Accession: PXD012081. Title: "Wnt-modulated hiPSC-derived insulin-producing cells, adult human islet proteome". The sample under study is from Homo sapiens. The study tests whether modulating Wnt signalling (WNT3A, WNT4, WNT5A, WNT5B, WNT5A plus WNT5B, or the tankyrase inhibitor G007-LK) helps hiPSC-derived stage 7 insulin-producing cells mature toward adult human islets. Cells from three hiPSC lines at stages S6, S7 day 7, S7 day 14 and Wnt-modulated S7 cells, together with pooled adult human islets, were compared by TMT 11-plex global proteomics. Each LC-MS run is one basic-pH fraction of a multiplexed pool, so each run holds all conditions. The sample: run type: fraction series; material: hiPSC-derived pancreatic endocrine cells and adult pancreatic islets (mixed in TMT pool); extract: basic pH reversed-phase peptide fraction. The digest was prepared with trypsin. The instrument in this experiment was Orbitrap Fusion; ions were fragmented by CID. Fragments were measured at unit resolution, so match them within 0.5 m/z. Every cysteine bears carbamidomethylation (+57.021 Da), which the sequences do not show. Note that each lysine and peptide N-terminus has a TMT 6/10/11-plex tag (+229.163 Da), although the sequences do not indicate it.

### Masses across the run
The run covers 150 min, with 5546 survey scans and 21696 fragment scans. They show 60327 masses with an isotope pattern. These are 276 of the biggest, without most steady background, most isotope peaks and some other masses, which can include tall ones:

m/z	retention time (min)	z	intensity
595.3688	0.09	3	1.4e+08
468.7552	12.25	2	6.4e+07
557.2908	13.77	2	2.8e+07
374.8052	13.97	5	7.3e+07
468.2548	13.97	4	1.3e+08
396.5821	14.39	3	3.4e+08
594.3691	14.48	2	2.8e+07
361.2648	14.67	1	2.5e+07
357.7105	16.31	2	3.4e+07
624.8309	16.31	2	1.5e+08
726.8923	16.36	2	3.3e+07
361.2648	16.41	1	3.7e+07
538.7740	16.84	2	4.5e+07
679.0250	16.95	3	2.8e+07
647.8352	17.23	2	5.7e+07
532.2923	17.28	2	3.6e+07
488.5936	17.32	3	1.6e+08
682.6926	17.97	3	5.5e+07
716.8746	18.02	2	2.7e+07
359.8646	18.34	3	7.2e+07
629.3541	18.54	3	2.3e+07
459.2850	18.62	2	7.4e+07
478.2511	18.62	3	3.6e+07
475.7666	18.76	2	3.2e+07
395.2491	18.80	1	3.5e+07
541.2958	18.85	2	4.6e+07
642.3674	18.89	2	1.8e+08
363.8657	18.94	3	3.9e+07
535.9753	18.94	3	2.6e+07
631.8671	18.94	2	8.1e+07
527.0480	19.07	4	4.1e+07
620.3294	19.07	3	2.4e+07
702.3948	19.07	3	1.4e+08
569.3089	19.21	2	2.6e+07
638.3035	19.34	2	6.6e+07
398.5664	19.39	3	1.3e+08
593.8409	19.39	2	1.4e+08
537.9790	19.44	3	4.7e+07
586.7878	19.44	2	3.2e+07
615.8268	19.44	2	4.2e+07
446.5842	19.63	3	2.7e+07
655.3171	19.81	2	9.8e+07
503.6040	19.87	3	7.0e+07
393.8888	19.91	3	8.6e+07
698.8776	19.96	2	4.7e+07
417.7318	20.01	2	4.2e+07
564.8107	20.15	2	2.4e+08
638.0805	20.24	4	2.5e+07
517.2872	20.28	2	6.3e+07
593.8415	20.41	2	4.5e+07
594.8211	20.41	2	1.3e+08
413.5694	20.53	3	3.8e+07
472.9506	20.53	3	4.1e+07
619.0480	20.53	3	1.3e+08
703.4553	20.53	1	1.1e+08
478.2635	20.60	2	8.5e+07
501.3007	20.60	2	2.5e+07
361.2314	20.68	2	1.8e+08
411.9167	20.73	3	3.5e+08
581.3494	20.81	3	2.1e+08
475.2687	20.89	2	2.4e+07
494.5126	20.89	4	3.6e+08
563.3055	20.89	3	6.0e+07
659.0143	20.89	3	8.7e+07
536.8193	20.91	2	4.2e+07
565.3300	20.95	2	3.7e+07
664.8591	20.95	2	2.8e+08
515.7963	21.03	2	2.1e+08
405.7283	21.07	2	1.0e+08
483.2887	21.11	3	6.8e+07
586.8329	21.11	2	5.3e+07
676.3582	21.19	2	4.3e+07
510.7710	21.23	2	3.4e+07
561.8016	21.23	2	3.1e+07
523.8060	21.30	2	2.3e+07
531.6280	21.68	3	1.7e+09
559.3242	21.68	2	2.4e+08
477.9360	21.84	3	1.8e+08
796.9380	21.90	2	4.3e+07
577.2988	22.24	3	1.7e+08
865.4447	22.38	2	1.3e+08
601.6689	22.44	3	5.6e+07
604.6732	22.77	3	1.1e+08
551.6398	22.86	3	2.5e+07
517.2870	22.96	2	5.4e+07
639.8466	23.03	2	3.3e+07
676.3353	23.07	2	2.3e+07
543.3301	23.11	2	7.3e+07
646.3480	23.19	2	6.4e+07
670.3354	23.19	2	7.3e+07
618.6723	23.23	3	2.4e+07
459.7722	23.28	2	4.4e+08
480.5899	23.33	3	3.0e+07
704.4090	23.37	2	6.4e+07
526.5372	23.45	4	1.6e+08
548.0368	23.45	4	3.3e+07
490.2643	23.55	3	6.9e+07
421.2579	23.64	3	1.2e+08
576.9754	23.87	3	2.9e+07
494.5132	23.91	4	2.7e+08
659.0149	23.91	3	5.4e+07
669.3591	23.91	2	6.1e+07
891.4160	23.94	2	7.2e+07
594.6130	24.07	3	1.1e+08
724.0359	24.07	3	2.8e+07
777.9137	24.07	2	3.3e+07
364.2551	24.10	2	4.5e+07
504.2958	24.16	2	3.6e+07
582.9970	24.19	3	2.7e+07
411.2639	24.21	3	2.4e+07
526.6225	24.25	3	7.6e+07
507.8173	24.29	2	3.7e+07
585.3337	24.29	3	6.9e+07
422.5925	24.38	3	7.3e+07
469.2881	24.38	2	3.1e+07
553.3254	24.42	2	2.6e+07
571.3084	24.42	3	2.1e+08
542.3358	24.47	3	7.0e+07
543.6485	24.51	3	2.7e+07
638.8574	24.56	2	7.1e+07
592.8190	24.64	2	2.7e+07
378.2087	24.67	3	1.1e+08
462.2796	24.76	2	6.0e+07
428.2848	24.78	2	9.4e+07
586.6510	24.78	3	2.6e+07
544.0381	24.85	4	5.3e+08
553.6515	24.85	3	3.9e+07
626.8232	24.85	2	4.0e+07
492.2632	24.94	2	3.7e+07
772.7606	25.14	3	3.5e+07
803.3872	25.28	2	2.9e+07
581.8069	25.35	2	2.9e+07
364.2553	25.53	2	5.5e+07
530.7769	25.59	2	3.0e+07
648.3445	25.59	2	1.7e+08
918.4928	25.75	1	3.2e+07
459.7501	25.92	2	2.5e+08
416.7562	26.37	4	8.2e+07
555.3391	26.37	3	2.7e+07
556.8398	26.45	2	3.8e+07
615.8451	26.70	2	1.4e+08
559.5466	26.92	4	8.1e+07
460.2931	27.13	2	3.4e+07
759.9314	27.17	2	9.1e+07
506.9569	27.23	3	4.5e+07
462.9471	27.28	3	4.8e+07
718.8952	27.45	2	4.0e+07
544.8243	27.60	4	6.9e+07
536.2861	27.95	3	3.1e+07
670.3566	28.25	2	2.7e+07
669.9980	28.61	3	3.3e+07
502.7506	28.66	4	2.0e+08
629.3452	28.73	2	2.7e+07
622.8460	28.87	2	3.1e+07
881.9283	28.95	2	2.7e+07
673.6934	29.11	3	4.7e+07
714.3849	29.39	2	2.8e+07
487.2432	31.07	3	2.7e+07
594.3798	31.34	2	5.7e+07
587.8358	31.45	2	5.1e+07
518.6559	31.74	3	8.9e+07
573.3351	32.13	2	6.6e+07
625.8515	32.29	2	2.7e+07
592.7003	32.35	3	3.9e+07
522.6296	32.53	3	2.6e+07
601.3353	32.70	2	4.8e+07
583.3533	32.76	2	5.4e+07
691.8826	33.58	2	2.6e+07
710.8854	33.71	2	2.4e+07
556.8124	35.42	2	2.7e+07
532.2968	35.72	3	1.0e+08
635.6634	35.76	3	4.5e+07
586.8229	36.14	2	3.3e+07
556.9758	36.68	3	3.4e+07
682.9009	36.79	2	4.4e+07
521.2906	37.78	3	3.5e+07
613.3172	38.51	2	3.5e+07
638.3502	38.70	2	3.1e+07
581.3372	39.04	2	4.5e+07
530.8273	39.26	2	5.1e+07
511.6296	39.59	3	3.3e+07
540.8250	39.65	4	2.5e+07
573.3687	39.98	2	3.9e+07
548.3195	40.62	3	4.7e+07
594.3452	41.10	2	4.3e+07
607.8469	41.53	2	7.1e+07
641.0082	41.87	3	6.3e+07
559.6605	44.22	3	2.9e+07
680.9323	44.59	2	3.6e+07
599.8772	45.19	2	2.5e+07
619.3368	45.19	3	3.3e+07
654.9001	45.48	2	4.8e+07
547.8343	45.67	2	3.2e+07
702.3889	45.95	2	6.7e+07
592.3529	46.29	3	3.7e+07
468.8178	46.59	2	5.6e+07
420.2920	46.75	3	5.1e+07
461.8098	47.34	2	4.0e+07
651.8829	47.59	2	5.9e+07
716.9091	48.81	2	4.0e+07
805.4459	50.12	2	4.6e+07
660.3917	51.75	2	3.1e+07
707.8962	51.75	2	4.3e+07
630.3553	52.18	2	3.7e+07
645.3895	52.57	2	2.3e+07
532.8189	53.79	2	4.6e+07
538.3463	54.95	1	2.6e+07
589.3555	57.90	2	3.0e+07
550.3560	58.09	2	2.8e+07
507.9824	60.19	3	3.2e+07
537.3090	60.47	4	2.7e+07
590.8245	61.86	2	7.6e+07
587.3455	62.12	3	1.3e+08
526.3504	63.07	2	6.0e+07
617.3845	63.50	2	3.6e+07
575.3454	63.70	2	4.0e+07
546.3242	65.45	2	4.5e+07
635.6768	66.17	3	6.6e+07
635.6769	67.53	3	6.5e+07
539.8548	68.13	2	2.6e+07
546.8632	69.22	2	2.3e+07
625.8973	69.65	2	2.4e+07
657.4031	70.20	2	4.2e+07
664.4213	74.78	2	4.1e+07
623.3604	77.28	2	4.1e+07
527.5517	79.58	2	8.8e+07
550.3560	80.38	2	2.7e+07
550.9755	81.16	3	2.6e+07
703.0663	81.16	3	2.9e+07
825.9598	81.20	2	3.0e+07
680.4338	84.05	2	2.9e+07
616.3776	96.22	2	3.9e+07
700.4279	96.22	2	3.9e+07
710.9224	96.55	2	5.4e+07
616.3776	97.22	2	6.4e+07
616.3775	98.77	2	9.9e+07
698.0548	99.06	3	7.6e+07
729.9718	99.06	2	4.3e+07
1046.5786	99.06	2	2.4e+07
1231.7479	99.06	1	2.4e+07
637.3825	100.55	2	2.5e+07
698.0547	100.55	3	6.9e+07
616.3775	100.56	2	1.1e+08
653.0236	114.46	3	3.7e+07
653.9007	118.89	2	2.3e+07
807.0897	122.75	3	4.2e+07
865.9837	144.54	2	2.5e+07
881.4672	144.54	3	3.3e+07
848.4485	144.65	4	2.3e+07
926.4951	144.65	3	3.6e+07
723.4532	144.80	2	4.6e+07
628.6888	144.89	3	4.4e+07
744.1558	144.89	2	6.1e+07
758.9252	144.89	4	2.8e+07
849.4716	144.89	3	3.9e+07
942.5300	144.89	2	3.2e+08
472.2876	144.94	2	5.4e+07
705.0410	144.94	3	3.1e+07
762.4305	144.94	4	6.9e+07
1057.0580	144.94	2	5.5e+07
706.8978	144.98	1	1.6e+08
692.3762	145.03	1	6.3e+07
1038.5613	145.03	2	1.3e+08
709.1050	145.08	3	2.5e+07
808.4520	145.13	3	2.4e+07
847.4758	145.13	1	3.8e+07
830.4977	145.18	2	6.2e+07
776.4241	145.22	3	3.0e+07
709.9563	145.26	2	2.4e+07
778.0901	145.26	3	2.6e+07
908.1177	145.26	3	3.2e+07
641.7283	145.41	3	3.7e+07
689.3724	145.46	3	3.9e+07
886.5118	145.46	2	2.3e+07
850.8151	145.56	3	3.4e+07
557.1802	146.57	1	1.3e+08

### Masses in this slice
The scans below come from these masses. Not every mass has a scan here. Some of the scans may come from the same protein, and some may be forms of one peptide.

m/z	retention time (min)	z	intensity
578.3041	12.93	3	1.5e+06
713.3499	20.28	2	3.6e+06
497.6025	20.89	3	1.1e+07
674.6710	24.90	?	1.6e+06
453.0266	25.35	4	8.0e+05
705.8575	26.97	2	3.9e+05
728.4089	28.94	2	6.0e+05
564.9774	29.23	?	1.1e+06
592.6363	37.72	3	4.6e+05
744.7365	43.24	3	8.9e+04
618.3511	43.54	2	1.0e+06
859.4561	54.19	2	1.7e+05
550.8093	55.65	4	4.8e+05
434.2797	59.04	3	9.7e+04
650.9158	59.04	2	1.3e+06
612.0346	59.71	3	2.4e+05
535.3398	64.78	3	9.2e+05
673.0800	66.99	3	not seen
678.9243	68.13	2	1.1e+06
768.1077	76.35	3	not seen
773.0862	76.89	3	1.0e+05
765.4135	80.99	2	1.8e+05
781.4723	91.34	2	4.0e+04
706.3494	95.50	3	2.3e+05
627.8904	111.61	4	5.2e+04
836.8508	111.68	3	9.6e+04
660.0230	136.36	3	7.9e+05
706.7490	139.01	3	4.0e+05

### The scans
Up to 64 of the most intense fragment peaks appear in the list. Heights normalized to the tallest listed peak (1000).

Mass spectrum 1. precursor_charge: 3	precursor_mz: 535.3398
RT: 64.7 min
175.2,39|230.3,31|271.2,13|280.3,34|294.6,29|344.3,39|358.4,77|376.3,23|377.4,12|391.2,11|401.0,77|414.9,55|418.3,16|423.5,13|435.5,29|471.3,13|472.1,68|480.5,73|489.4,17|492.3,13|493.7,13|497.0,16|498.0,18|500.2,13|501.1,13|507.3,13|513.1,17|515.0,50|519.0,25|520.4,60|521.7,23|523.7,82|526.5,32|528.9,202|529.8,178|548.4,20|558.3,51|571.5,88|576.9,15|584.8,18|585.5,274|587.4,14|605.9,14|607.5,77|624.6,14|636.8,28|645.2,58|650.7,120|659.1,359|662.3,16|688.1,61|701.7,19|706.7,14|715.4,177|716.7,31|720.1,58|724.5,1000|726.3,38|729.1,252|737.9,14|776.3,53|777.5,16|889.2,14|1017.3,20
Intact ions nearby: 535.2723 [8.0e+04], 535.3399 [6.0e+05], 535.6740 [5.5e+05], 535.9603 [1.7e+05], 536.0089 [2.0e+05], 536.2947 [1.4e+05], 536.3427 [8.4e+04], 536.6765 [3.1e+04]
Match: KQINNIFLR
Posterior probability: 0.99
Not ruled out: none in contention
From: Serine/threonine-protein phosphatase 2A 56 kDa regulatory subunit alpha isoform (PPP2R5A, Q15172) (or a close relative)
Fragment ions:
* 175.2 = y_1
* 358.4 = b_2²⁺
* 414.9 = b_3²⁺
* 472.1 = b_4²⁺
* 528.9 = b_5²⁺
* 585.5 = b_6²⁺
* 650.7 = b_7-NH3²⁺
* 659.1 = b_7²⁺
* 715.4 = b_2 or b_8²⁺
* 776.3 = y_6
* 777.5 = y_6+i

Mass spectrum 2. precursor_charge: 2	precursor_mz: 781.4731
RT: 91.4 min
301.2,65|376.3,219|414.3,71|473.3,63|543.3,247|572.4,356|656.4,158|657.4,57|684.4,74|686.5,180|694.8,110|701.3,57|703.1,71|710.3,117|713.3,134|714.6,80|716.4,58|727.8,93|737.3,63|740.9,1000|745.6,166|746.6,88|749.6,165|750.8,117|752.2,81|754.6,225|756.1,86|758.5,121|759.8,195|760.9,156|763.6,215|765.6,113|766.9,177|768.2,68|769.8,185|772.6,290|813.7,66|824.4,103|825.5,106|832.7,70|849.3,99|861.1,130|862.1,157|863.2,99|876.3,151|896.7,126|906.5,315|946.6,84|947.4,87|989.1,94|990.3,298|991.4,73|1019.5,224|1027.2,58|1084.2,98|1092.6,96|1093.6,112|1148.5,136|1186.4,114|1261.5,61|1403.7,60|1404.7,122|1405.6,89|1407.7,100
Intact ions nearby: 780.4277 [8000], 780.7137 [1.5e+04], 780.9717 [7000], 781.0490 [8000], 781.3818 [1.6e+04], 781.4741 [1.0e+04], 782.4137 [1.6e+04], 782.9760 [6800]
Match: AIELGYNPVK
Posterior probability: 0.99
Not ruled out: none in contention
From: Molybdenum cofactor biosynthesis protein 1 (MOCS1, Q9NZB8)
Fragment ions:
* 301.2 = b_1
* 376.3 = y_1
* 414.3 = b_2
* 543.3 = b_3
* 572.4 = y_3
* 656.4 = b_4
* 657.4 = b_4+i
* 686.5 = y_4
* 713.3 = b_5
* 772.6 = parent-H2O²⁺
* 849.3 = y_5
* 876.3 = b_6
* 906.5 = y_6
* 1019.5 = y_7
* 1148.5 = y_8
* 1261.5 = y_9

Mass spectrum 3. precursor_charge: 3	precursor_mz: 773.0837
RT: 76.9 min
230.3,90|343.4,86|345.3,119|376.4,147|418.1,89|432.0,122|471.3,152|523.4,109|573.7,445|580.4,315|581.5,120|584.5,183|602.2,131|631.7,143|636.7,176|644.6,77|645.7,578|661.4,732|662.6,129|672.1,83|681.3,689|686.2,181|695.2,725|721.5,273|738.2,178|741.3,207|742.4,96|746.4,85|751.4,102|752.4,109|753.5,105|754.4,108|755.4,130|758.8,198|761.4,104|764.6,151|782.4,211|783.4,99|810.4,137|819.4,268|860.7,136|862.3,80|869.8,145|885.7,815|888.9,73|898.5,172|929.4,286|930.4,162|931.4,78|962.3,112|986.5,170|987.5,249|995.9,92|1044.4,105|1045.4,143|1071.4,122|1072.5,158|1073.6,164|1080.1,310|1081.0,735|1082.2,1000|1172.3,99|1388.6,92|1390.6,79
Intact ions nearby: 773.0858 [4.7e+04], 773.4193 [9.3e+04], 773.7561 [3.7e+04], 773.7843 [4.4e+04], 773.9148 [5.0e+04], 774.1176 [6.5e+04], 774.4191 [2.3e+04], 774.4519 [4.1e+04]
Match: DCKPGEGSVFTTGFK
Posterior probability: 0.99
Not ruled out: none in contention
From: Steryl-sulfatase (STS, P08842)
Fragment ions:
* 345.3 = b_1
* 376.4 = y_1
* 523.4 = y_2
* 573.7 = b_6²⁺
* 580.4 = y_3
* 581.5 = y_3+i
* 602.2 = b_7²⁺
* 645.7 = b_8²⁺
* 681.3 = y_4
* 695.2 = b_9²⁺
* 782.4 = y_5
* 783.4 = y_5+i
* 819.4 = b_11²⁺
* 862.3 = b_3
* 869.8 = b_12²⁺
* 888.9 = b_13-H2O²⁺
* 929.4 = y_6
* 930.4 = y_6+i
* 1388.6 = b_9

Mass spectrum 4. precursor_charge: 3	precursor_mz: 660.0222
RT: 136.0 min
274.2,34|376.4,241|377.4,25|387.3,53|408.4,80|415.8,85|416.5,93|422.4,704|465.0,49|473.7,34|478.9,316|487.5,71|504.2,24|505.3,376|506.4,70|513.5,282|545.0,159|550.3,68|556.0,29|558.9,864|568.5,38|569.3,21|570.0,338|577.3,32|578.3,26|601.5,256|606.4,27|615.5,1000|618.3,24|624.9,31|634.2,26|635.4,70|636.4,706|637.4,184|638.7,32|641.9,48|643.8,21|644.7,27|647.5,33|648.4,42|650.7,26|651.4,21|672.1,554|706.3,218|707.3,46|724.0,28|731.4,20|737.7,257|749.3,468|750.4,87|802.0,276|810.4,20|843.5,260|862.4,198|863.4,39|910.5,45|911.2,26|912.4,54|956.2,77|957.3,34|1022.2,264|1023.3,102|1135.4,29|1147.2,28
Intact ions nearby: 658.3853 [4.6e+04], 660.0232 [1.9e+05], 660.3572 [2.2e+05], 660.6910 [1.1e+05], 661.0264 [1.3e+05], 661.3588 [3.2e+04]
Match: EFAEHICLLMEK
Posterior probability: 0.99
Not ruled out: none in contention
From: N-acylneuraminate cytidylyltransferase (CMAS, Q8NFW8)
Fragment ions:
* 376.4 = y_1
* 377.4 = y_1+i
* 422.4 = b_5²⁺
* 478.9 = b_6²⁺
* 505.3 = y_2
* 558.9 = b_7²⁺
* 568.5 = y_7²⁺
* 577.3 = b_3
* 615.5 = b_8²⁺
* 618.3 = y_3-H2O
* 636.4 = y_3
* 637.4 = y_3+i
* 672.1 = b_9²⁺
* 706.3 = b_4
* 707.3 = b_4+i
* 731.4 = y_4-H2O
* 737.7 = b_10²⁺
* 749.3 = y_4
* 750.4 = y_4+i
* 802.0 = b_11²⁺
* 810.4 = y_11²⁺
* 843.5 = b_5
* 862.4 = y_5
* 863.4 = y_5+i

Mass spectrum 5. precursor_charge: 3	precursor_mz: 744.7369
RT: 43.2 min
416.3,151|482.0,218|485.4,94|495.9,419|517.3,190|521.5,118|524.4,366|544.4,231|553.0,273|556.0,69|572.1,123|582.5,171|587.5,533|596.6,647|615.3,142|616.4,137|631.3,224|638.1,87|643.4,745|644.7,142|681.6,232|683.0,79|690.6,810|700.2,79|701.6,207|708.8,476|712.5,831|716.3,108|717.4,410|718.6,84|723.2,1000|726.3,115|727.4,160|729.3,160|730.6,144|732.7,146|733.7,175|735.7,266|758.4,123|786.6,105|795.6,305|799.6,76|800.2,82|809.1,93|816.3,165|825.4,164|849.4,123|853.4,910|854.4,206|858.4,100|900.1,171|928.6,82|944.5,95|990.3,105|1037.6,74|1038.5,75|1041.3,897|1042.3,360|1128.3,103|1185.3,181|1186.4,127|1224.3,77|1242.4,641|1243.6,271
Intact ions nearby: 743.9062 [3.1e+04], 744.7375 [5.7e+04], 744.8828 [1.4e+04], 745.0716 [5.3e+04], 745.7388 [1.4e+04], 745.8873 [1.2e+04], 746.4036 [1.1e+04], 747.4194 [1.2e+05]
Match: GEQVPLHGGSPQVTVTGPSR
Posterior probability: 0.99
Not ruled out: none in contention
From: MLX-interacting protein (MLXIP, Q9HAP2)
Fragment ions:
* 416.3 = y_4 or b_2
* 495.9 = b_7²⁺
* 517.3 = y_5
* 521.5 = y_10²⁺
* 524.4 = b_8²⁺
* 544.4 = b_3
* 553.0 = b_9²⁺
* 556.0 = y_11-H2O²⁺
* 587.5 = b_10-H2O²⁺
* 596.6 = b_10²⁺
* 643.4 = b_4
* 690.6 = y_14²⁺
* 708.8 = b_12²⁺
* 717.4 = y_7
* 718.6 = y_7+i
* 758.4 = b_13²⁺
* 795.6 = y_16²⁺
* 799.6 = y_8-NH3
* 809.1 = b_14²⁺
* 816.3 = y_8
* 853.4 = b_6
* 854.4 = b_6+i
* 858.4 = b_15²⁺
* 900.1 = b_16-H2O²⁺ or y_18-H2O²⁺
* 928.6 = b_17-H2O²⁺
* 944.5 = y_9
* 1041.3 = y_10
* 1042.3 = y_10+i
* 1242.4 = y_13
* 1243.6 = y_13+i

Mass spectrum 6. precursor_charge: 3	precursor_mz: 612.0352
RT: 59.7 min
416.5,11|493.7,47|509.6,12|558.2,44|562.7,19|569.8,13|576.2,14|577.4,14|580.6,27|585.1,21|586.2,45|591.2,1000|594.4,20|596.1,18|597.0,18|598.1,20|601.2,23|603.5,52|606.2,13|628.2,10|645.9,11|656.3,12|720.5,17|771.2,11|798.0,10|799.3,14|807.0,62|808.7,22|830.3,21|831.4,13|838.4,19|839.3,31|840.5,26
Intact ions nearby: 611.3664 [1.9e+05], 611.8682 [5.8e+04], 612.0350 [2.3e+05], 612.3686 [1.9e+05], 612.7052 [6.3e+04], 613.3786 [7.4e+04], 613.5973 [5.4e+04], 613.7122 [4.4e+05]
Match: TIM(ox)EEQLVLKR
Posterior probability: 0.75
Not ruled out: anything else, probability 0.25
From: Complex I assembly factor ACAD9, mitochondrial (ACAD9, Q9H845), if the peptide is right
Fragment ions:
* 591.2 = b_3
* 840.5 = y_5-NH3

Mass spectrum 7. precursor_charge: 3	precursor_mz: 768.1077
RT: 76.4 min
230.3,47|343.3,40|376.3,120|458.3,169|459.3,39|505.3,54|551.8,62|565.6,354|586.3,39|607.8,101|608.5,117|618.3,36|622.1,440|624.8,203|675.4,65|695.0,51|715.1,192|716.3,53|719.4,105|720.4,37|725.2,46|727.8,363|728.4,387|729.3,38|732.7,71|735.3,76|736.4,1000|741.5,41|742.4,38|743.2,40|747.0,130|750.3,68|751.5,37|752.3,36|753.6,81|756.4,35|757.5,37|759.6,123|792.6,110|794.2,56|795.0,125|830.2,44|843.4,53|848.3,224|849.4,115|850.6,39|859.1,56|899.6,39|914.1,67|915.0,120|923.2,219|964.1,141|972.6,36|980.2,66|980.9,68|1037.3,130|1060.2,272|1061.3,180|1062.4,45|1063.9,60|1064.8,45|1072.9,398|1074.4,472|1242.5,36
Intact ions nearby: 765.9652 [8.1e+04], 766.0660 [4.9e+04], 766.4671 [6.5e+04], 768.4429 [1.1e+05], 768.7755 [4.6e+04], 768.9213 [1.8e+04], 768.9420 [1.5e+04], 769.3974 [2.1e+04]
Match: IDQEGKIPDETLEK
Posterior probability: 0.99
Not ruled out: none in contention
From: Complex I assembly factor ACAD9, mitochondrial (ACAD9, Q9H845)
Fragment ions:
* 343.3 = b_1
* 376.3 = y_1
* 458.3 = b_2
* 459.3 = b_2+i
* 505.3 = y_2
* 565.6 = b_6²⁺
* 586.3 = b_3
* 618.3 = y_3
* 622.1 = b_7²⁺
* 715.1 = b_4
* 719.4 = y_4
* 720.4 = y_4+i
* 727.8 = b_9²⁺
* 792.6 = b_10²⁺
* 848.3 = y_5
* 849.4 = y_5+i
* 859.1 = y_11²⁺
* 899.6 = b_12²⁺
* 923.2 = y_12²⁺
* 964.1 = b_13²⁺
* 1060.2 = y_7
* 1061.3 = y_7+i
* 1242.5 = b_7

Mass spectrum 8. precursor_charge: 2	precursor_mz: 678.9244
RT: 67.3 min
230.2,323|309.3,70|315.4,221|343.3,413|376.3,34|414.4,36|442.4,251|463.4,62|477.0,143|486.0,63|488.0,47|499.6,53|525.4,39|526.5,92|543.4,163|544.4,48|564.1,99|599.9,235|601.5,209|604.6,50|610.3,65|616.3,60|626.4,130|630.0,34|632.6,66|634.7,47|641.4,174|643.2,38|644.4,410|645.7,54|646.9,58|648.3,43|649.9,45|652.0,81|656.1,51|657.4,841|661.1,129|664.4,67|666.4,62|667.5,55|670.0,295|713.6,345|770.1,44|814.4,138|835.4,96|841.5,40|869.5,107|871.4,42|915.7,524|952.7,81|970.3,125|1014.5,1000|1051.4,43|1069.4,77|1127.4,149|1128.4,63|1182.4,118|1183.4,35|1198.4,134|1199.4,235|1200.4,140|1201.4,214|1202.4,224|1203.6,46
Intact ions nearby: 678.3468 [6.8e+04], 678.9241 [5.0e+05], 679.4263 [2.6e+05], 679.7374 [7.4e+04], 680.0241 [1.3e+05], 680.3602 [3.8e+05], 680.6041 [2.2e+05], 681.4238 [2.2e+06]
Match: IVTTPQTVLR
Posterior probability: 0.99
Not ruled out: none in contention
From: Large ribosomal subunit protein bL21m (MRPL21, Q7Z2W9)
Fragment ions:
* 315.4 = a_1
* 343.3 = b_1
* 414.4 = a_2
* 442.4 = b_2
* 525.4 = b_3-H2O
* 543.4 = b_3
* 544.4 = b_3+i
* 626.4 = b_4-H2O
* 644.4 = b_4
* 670.0 = parent-H2O²⁺
* 713.6 = y_6
* 814.4 = y_7
* 841.5 = a_6
* 869.5 = b_6
* 915.7 = y_8
* 952.7 = b_7-H2O
* 1014.5 = y_9

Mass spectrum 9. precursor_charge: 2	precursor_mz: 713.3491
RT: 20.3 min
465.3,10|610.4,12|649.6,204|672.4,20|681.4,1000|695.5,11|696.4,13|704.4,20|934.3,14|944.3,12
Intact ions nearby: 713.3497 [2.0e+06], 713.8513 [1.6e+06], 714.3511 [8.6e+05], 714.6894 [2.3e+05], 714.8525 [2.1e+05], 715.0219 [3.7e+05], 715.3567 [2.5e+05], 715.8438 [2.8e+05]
Match: M(ox)DM(ox)EEIIQR
Posterior probability: 0.60
Not ruled out: anything else, probability 0.40
From: Polyadenylate-binding protein-interacting protein 1 (PAIP1, Q9H074), if the peptide is right
Fragment ions:
* 704.4 = parent-H2O²⁺

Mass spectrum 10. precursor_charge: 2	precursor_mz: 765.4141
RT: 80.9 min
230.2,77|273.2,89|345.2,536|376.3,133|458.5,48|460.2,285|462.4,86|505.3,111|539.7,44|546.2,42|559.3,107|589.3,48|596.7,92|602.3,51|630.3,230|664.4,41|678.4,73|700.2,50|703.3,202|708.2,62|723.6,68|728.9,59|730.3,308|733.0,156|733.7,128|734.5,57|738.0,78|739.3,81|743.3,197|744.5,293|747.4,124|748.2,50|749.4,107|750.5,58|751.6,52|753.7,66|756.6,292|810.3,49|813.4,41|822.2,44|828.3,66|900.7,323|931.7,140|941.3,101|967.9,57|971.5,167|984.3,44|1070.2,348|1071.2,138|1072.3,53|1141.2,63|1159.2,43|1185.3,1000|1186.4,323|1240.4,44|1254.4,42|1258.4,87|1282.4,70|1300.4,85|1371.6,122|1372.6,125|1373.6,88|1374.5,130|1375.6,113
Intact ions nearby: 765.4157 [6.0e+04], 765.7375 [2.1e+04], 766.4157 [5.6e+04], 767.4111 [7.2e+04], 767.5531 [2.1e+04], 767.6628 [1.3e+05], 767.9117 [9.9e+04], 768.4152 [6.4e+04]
Match: N(deam)DVAPTLMSVPR
Posterior probability: 0.99
Not ruled out: none in contention
From: Cadherin-1 (CDH1, P12830)
Fragment ions:
* 345.2 = b_1
* 460.2 = b_2
* 559.3 = b_3
* 589.3 = y_5
* 602.3 = a_4
* 630.3 = b_4
* 756.6 = parent-H2O²⁺
* 828.3 = b_6
* 971.5 = y_9

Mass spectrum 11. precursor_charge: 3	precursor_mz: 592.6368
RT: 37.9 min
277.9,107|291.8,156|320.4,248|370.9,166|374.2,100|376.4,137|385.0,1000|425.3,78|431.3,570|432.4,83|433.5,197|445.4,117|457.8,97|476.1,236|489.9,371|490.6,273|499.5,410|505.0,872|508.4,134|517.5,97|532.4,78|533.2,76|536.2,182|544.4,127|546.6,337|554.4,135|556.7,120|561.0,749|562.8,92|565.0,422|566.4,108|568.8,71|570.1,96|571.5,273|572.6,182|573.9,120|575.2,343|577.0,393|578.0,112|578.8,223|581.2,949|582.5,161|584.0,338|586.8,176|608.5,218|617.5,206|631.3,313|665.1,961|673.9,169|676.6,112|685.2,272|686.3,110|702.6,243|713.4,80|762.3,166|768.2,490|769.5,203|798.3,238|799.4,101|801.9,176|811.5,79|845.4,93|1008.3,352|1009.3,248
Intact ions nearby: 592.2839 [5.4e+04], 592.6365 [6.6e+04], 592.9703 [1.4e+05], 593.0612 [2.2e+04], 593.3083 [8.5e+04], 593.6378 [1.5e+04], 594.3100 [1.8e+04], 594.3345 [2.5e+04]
Match: SQHGEPLLMEYSR
Posterior probability: 0.99
Not ruled out: none in contention
From: Galactose-1-phosphate uridylyltransferase (GALT, P07902)
Fragment ions:
* 291.8 = b_3²⁺
* 385.0 = b_5²⁺
* 425.3 = y_3
* 433.5 = b_6²⁺
* 445.4 = b_2
* 489.9 = b_7²⁺
* 505.0 = y_8²⁺
* 536.2 = y_4-H2O
* 546.6 = b_8²⁺
* 554.4 = a_3 or y_4
* 586.8 = parent-H2O³⁺
* 676.6 = b_10²⁺
* 685.2 = y_5
* 686.3 = y_5+i
* 768.2 = b_5
* 798.3 = y_6
* 799.4 = y_6+i
* 1008.3 = y_8
* 1009.3 = y_8+i

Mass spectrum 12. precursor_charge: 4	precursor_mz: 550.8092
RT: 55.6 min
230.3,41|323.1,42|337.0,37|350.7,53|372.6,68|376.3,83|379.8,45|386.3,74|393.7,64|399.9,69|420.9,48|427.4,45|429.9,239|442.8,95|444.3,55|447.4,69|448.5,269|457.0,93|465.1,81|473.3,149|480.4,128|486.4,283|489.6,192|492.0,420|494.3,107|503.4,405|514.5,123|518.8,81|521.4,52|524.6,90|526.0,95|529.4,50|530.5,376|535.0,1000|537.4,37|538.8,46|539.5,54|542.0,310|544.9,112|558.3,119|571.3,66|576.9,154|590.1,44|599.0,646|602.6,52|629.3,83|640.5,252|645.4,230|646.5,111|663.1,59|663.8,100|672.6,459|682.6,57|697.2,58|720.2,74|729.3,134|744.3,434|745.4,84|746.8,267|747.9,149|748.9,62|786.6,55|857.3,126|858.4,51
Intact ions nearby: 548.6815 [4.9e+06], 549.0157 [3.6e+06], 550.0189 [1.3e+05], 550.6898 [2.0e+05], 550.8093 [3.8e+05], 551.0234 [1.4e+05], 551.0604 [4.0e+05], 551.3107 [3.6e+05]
Match: TLNADLM(ox)TLSHREPK
Posterior probability: 0.99
Not ruled out: none in contention
From: Laminin subunit alpha-1 (LAMA1, P25391)
Fragment ions:
* 376.3 = y_1
* 444.3 = b_2
* 448.5 = y_5²⁺ or y_9³⁺
* 473.3 = y_2
* 486.4 = y_10³⁺
* 492.0 = y_6²⁺
* 530.5 = a_3
* 558.3 = b_3
* 576.9 = b_13³⁺
* 599.0 = y_8²⁺
* 629.3 = b_4
* 672.6 = y_9²⁺
* 729.3 = y_10²⁺
* 744.3 = b_5
* 745.4 = b_5+i
* 786.6 = y_11²⁺
* 857.3 = b_6
* 858.4 = b_6+i

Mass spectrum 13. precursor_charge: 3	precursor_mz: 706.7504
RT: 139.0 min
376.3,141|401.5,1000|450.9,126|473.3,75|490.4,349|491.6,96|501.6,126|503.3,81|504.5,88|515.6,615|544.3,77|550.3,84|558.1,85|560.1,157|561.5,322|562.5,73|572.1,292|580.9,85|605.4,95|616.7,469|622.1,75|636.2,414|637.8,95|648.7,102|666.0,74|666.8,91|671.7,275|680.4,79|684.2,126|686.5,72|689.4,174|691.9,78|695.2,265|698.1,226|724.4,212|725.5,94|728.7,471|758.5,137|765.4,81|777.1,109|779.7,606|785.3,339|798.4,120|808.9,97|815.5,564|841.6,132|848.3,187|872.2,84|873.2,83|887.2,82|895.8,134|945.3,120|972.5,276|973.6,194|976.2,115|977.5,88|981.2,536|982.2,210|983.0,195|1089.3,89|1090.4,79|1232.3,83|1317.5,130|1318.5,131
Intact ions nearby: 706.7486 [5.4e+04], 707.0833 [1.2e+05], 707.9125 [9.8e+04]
Match: VKDVEIQANLLFDR
Posterior probability: 0.99
Not ruled out: none in contention
From: Laminin subunit alpha-1 (LAMA1, P25391)
Fragment ions:
* 401.5 = b_3²⁺
* 450.9 = b_4²⁺
* 515.6 = b_5²⁺
* 550.3 = y_4
* 572.1 = b_6²⁺
* 636.2 = b_7²⁺
* 671.7 = b_8²⁺
* 686.5 = b_2
* 728.7 = b_9²⁺
* 785.3 = b_10²⁺
* 841.6 = b_11²⁺
* 848.3 = y_7
* 895.8 = y_13²⁺
* 972.5 = b_13²⁺
* 1317.5 = y_11
* 1318.5 = y_11+i

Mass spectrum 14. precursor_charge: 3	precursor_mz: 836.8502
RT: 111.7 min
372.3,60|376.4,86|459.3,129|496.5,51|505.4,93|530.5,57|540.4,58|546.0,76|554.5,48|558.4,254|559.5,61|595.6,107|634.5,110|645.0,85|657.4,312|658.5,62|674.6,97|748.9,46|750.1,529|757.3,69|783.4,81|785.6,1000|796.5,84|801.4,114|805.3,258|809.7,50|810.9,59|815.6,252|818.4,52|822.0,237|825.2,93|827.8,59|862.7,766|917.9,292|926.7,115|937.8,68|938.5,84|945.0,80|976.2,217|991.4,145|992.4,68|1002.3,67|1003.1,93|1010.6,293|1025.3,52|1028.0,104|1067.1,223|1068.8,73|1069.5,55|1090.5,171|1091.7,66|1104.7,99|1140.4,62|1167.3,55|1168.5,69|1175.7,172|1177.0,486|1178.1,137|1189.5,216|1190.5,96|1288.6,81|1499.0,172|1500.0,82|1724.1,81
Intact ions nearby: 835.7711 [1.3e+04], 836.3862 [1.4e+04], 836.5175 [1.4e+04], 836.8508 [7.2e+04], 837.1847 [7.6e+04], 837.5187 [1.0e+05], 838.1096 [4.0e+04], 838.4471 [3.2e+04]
Match: AASVVQPQPLVVVKEEK
Posterior probability: 0.99
Not ruled out: none in contention
From: Bromodomain-containing protein 4 (BRD4, O60885)
Fragment ions:
* 372.3 = b_2
* 376.4 = y_1
* 459.3 = b_3
* 496.5 = y_4²⁺
* 505.4 = y_2
* 540.4 = b_4-H2O
* 554.5 = b_9²⁺
* 558.4 = b_4
* 559.5 = b_4+i
* 595.6 = y_6²⁺
* 634.5 = y_3
* 645.0 = y_7²⁺
* 657.4 = b_5
* 658.5 = b_5+i
* 750.1 = y_9²⁺
* 785.6 = b_6
* 805.3 = y_10-H2O²⁺
* 862.7 = y_11²⁺
* 926.7 = y_12²⁺
* 938.5 = b_14²⁺
* 976.2 = y_13²⁺
* 1003.1 = b_15²⁺
* 1010.6 = b_8
* 1067.1 = b_16²⁺
* 1069.5 = y_15²⁺
* 1104.7 = y_16²⁺
* 1288.6 = y_7
* 1499.0 = y_9
* 1500.0 = y_9+i
* 1724.1 = y_11

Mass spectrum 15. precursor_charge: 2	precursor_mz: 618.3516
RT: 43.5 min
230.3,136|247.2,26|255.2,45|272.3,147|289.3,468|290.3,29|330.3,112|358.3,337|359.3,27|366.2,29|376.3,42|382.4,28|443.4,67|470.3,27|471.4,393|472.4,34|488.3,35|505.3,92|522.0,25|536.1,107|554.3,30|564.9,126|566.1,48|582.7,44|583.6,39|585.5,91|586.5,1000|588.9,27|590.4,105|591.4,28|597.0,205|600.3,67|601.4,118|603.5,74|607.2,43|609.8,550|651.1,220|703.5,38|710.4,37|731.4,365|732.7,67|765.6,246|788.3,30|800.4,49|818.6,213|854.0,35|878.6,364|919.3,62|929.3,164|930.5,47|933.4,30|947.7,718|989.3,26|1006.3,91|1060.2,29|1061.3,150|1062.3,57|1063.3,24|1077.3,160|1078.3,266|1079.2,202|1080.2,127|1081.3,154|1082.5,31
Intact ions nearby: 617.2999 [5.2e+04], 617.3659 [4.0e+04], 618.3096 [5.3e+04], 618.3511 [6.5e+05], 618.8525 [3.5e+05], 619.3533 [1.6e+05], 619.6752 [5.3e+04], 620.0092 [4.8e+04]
Match: QLFLSENR
Posterior probability: 0.99
Not ruled out: none in contention
From: Peptide-N(4)-(N-acetyl-beta-glucosaminyl)asparagine amidase (NGLY1, Q96IV0)
Fragment ions:
* 272.3 = y_2-NH3
* 289.3 = y_2
* 330.3 = a_1
* 358.3 = b_1
* 359.3 = b_1+i
* 443.4 = a_2
* 471.4 = b_2
* 472.4 = b_2+i
* 488.3 = y_4-NH3
* 505.3 = y_4
* 590.4 = a_3
* 601.4 = b_3-NH3 or y_5-NH3
* 609.8 = parent-H2O²⁺
* 765.6 = y_6
* 818.6 = b_5
* 878.6 = y_7
* 947.7 = b_6

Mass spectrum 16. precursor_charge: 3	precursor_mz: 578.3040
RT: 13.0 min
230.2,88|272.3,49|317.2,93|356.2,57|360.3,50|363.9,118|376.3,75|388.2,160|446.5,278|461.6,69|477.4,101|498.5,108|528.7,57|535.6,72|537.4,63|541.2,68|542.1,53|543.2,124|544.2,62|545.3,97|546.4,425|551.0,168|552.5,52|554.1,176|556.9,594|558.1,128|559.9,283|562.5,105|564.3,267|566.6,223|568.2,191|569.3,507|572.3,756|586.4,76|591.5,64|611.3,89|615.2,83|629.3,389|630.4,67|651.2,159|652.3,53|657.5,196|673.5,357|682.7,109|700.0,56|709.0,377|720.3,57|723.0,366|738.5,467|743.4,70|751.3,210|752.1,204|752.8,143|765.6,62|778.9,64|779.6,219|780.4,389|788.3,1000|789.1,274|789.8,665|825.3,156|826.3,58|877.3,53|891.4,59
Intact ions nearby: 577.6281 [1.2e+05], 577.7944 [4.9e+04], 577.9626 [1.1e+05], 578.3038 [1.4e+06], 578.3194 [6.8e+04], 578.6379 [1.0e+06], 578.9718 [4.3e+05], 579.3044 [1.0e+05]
Match: SAPSGPVR(me)SSSGMGGR
Posterior probability: 0.90
Not ruled out: none in contention
From: RNA-binding motif protein, X chromosome (RBMX, P38159)
Fragment ions:
* 317.2 = b_1
* 360.3 = a_2
* 388.2 = b_2
* 498.5 = b_8²⁺
* 564.3 = y_6
* 572.3 = b_4
* 611.3 = b_5-H2O
* 629.3 = b_5 or b_11²⁺
* 651.2 = y_7
* 652.3 = y_7+i
* 657.5 = b_12²⁺
* 673.5 = y_14²⁺
* 709.0 = y_15²⁺
* 720.3 = y_8-H2O
* 723.0 = b_13²⁺
* 751.3 = b_14²⁺
* 891.4 = y_9-NH3

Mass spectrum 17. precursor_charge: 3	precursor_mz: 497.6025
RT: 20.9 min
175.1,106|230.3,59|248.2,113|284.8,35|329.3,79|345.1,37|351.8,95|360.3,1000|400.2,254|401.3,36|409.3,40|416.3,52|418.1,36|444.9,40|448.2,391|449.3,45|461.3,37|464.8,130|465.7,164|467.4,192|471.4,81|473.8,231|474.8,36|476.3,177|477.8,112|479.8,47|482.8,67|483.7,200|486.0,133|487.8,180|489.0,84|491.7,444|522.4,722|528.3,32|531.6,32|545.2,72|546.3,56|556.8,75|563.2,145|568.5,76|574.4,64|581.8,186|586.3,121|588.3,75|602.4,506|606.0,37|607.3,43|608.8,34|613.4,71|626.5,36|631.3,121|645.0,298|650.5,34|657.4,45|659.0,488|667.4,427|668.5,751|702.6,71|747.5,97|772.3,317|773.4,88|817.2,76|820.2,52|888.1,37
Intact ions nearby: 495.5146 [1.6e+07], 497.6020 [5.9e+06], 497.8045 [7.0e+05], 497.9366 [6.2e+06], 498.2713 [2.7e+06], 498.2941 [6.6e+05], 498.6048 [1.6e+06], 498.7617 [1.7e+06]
Match: VAVSADRDCIR
Posterior probability: 0.99
Not ruled out: none in contention
From: Laminin subunit alpha-1 (LAMA1, P25391)
Fragment ions:
* 175.1 = y_1
* 360.3 = y_5²⁺
* 400.2 = b_2
* 401.3 = b_2+i
* 448.2 = y_3
* 449.3 = y_3+i
* 464.8 = b_7²⁺
* 471.4 = a_3
* 487.8 = y_8-H2O²⁺
* 491.7 = parent-H2O³⁺
* 522.4 = b_8²⁺
* 563.2 = y_4
* 581.8 = y_10²⁺
* 586.3 = b_4
* 602.4 = b_9²⁺
* 657.4 = b_5
* 659.0 = b_10²⁺
* 772.3 = b_6
* 773.4 = b_6+i

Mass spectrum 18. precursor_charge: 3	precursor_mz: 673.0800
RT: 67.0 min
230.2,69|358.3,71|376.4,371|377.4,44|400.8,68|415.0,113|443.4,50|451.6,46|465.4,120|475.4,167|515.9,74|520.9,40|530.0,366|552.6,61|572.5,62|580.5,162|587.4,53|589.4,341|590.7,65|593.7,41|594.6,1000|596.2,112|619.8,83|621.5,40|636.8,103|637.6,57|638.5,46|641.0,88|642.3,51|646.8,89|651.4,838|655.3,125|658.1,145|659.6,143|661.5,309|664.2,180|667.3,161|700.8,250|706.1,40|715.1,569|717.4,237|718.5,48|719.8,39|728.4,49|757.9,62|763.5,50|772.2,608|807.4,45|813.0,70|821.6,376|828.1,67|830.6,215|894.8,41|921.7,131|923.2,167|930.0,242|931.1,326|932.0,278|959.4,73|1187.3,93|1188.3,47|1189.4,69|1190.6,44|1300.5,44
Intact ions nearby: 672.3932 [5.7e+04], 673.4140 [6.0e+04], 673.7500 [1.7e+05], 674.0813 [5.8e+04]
Match: KQLTEELQNVK
Posterior probability: 0.99
Not ruled out: none in contention
From: Syntaxin-binding protein 4 (STXBP4, Q6ZWJ1)
Fragment ions:
* 376.4 = y_1
* 377.4 = y_1+i
* 415.0 = b_3²⁺
* 465.4 = b_4²⁺
* 475.4 = y_2
* 520.9 = b_5-H2O²⁺
* 530.0 = b_5²⁺
* 587.4 = b_1
* 589.4 = y_3
* 594.6 = b_6²⁺
* 667.3 = parent-H2O³⁺
* 706.1 = b_8-H2O²⁺
* 715.1 = b_8²⁺
* 717.4 = y_4
* 718.5 = y_4+i
* 772.2 = b_9²⁺
* 821.6 = b_10²⁺
* 830.6 = y_5

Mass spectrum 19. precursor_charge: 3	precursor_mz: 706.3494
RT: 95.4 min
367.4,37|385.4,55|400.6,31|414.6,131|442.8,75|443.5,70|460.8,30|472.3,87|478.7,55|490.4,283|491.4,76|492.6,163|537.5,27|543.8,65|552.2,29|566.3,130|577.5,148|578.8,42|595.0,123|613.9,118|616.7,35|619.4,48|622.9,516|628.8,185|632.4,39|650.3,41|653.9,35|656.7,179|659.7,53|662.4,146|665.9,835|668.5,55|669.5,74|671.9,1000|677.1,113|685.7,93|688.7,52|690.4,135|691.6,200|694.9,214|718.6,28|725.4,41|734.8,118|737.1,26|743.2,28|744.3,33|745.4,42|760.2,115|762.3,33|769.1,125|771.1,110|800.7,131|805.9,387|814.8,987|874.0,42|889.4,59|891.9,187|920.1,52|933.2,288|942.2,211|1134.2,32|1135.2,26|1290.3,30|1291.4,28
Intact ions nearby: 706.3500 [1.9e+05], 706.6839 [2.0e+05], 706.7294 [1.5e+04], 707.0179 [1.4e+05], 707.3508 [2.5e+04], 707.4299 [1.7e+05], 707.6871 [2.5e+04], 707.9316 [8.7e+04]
Match: AFELHGVFLHSCPGTES
Posterior probability: 0.99
Not ruled out: none in contention
From: Laminin subunit alpha-1 (LAMA1, P25391)
Fragment ions:
* 414.6 = b_5²⁺
* 472.3 = y_5-H2O
* 490.4 = y_5
* 491.4 = y_5+i
* 492.6 = b_7²⁺
* 566.3 = b_8²⁺
* 577.5 = b_3
* 595.0 = b_14³⁺
* 628.8 = b_15³⁺
* 632.4 = y_6-H2O
* 650.3 = y_6
* 690.4 = b_4
* 734.8 = b_11²⁺
* 771.1 = y_14²⁺
* 814.8 = b_12²⁺
* 891.9 = b_14²⁺
* 933.2 = b_15-H2O²⁺
* 942.2 = b_15²⁺

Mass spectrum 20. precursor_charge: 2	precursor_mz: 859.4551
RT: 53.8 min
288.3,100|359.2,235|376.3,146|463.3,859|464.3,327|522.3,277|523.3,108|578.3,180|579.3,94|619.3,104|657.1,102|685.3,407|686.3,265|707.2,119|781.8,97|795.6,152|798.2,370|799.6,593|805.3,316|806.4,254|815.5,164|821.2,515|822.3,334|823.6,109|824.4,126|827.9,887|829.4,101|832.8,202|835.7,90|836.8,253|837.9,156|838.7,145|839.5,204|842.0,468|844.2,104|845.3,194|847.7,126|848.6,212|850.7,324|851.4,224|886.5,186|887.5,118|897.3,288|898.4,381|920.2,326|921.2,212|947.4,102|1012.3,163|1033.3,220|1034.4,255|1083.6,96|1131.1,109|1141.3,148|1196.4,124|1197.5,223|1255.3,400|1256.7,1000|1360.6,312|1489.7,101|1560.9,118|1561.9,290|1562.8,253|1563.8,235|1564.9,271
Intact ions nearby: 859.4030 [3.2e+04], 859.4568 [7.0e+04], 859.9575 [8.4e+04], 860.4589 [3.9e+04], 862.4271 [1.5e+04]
Match: EYYLVNEDSK
Posterior probability: 0.99
Not ruled out: none in contention
From: FRAS1-related extracellular matrix protein 2 (FREM2, Q5SZK8)
Fragment ions:
* 359.2 = b_1
* 376.3 = y_1
* 463.3 = y_2
* 464.3 = y_2+i
* 522.3 = b_2
* 523.3 = b_2+i
* 578.3 = y_3
* 657.1 = a_3
* 685.3 = b_3
* 707.2 = y_4
* 798.2 = b_4
* 821.2 = y_5
* 822.3 = y_5+i
* 850.7 = parent-H2O²⁺
* 897.3 = b_5
* 920.2 = y_6
* 921.2 = y_6+i
* 1033.3 = y_7
* 1196.4 = y_8
* 1255.3 = b_8

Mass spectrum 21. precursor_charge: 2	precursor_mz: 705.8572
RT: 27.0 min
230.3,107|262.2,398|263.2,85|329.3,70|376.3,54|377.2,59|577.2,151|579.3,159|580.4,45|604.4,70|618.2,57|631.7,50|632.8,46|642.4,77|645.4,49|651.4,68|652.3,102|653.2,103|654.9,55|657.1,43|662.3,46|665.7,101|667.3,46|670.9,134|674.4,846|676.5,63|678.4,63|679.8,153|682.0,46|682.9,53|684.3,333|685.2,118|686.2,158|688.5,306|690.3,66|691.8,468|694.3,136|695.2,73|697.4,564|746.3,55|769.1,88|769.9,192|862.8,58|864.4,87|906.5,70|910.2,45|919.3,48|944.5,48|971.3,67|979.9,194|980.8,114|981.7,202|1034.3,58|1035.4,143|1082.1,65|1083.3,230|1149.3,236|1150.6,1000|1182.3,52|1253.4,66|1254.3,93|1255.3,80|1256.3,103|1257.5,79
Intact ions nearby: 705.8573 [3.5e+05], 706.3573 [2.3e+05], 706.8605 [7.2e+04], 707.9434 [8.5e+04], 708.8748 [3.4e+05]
Match: VTTSTWEDSR
Posterior probability: 0.98
Not ruled out: none in contention
From: Zinc finger protein 106 (ZNF106, Q9H2Y7)
Fragment ions:
* 262.2 = y_2
* 329.3 = b_1
* 377.2 = y_3
* 618.2 = b_4
* 691.8 = y_5
* 1034.3 = b_7
* 1149.3 = b_8

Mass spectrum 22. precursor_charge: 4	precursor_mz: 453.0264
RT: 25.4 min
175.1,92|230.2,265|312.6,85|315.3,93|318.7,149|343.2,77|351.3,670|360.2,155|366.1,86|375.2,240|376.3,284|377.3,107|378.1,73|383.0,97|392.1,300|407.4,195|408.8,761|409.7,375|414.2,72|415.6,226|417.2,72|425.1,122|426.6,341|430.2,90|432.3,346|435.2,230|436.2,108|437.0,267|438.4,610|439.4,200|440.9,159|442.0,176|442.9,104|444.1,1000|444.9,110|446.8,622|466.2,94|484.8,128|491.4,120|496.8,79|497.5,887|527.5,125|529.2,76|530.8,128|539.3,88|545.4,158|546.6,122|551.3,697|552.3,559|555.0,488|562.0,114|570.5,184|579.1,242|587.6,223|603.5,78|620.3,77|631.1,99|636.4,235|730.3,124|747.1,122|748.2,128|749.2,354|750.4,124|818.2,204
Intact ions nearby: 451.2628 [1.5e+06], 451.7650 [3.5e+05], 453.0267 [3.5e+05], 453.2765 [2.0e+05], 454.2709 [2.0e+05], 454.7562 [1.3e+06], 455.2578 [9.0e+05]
Match: RSLDDKPYK
Posterior probability: 0.95
Not ruled out: none in contention
From: Zinc finger protein 22 (ZNF22, P17026)
Fragment ions:
* 351.3 = b_4²⁺
* 376.3 = y_1
* 392.1 = b_6³⁺
* 408.8 = b_5²⁺ or y_6³⁺
* 497.5 = y_4²⁺
* 539.3 = y_2
* 555.0 = y_5²⁺
* 587.6 = b_6²⁺
* 603.5 = y_6-H2O²⁺
* 636.4 = y_3

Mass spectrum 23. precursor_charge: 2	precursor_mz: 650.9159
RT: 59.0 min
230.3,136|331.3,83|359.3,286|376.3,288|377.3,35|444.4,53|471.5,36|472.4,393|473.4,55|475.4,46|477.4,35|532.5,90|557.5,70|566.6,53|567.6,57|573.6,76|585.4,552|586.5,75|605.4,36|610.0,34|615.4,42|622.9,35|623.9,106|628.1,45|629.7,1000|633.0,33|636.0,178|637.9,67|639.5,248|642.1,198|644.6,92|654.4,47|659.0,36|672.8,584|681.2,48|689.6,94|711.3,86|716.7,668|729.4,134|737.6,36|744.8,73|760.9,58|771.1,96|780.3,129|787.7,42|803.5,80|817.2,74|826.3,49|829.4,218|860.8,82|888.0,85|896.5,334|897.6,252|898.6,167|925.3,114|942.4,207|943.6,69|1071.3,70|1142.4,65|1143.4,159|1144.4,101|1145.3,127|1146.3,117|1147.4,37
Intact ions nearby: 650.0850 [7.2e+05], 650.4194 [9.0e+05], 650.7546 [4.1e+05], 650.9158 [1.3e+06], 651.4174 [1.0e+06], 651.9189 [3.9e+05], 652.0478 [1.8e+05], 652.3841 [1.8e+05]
Match: ELLSPGVK
Posterior probability: 0.99
Not ruled out: none in contention
From: Ubiquitin carboxyl-terminal hydrolase 10 (USP10, Q14694)
Fragment ions:
* 331.3 = a_1
* 359.3 = b_1
* 376.3 = y_1
* 377.3 = y_1+i
* 444.4 = a_2
* 472.4 = b_2
* 473.4 = b_2+i
* 475.4 = y_2
* 532.5 = y_3
* 557.5 = a_3
* 567.6 = b_3-H2O
* 585.4 = b_3
* 586.5 = b_3+i
* 629.7 = y_4
* 642.1 = parent-H2O²⁺
* 654.4 = b_4-H2O
* 716.7 = y_5
* 829.4 = y_6

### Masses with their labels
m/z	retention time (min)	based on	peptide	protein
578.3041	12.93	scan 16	SAPSGPVR(me)SSSGMGGR	RBMX
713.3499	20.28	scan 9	M(ox)DM(ox)EEIIQR (uncertain)	PAIP1, if the peptide is right
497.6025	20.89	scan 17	VAVSADRDCIR	LAMA1
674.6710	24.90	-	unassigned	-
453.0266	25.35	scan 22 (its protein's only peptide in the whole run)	RSLDDKPYK	ZNF22 (rests on one peptide)
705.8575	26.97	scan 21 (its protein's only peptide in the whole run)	VTTSTWEDSR	ZNF106 (rests on one peptide)
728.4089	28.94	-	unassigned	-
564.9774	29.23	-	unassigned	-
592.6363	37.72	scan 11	SQHGEPLLMEYSR	GALT
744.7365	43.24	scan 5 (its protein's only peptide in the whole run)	GEQVPLHGGSPQVTVTGPSR	MLXIP (rests on one peptide)
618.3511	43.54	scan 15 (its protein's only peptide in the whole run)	QLFLSENR	NGLY1 (rests on one peptide)
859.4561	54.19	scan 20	EYYLVNEDSK	FREM2
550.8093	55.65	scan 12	TLNADLM(ox)TLSHREPK	LAMA1
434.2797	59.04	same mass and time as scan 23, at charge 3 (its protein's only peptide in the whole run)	ELLSPGVK	USP10 (rests on one peptide)
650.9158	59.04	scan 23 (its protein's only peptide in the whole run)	ELLSPGVK	USP10 (rests on one peptide)
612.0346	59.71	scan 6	TIM(ox)EEQLVLKR (uncertain)	ACAD9, if the peptide is right
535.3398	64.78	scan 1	KQINNIFLR	PPP2R5A (or a close relative)
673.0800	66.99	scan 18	KQLTEELQNVK	STXBP4
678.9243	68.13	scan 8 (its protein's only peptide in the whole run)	IVTTPQTVLR	MRPL21 (rests on one peptide)
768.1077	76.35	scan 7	IDQEGKIPDETLEK	ACAD9
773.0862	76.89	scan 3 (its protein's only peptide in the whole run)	DCKPGEGSVFTTGFK	STS (rests on one peptide)
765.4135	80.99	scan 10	N(deam)DVAPTLMSVPR	CDH1
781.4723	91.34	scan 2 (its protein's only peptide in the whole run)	AIELGYNPVK	MOCS1 (rests on one peptide)
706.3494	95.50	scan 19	AFELHGVFLHSCPGTES	LAMA1
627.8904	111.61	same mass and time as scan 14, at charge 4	AASVVQPQPLVVVKEEK	BRD4
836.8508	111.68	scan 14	AASVVQPQPLVVVKEEK	BRD4
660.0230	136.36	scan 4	EFAEHICLLMEK	CMAS
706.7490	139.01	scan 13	VKDVEIQANLLFDR	LAMA1

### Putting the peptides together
- Scans 12, 13, 17 and 19: 4 peptides of Laminin subunit alpha-1 (LAMA1, P25391). These scans cover residues 233-247, 2071-2084, 2118-2128 and 3059-3075 of its 3075 residues.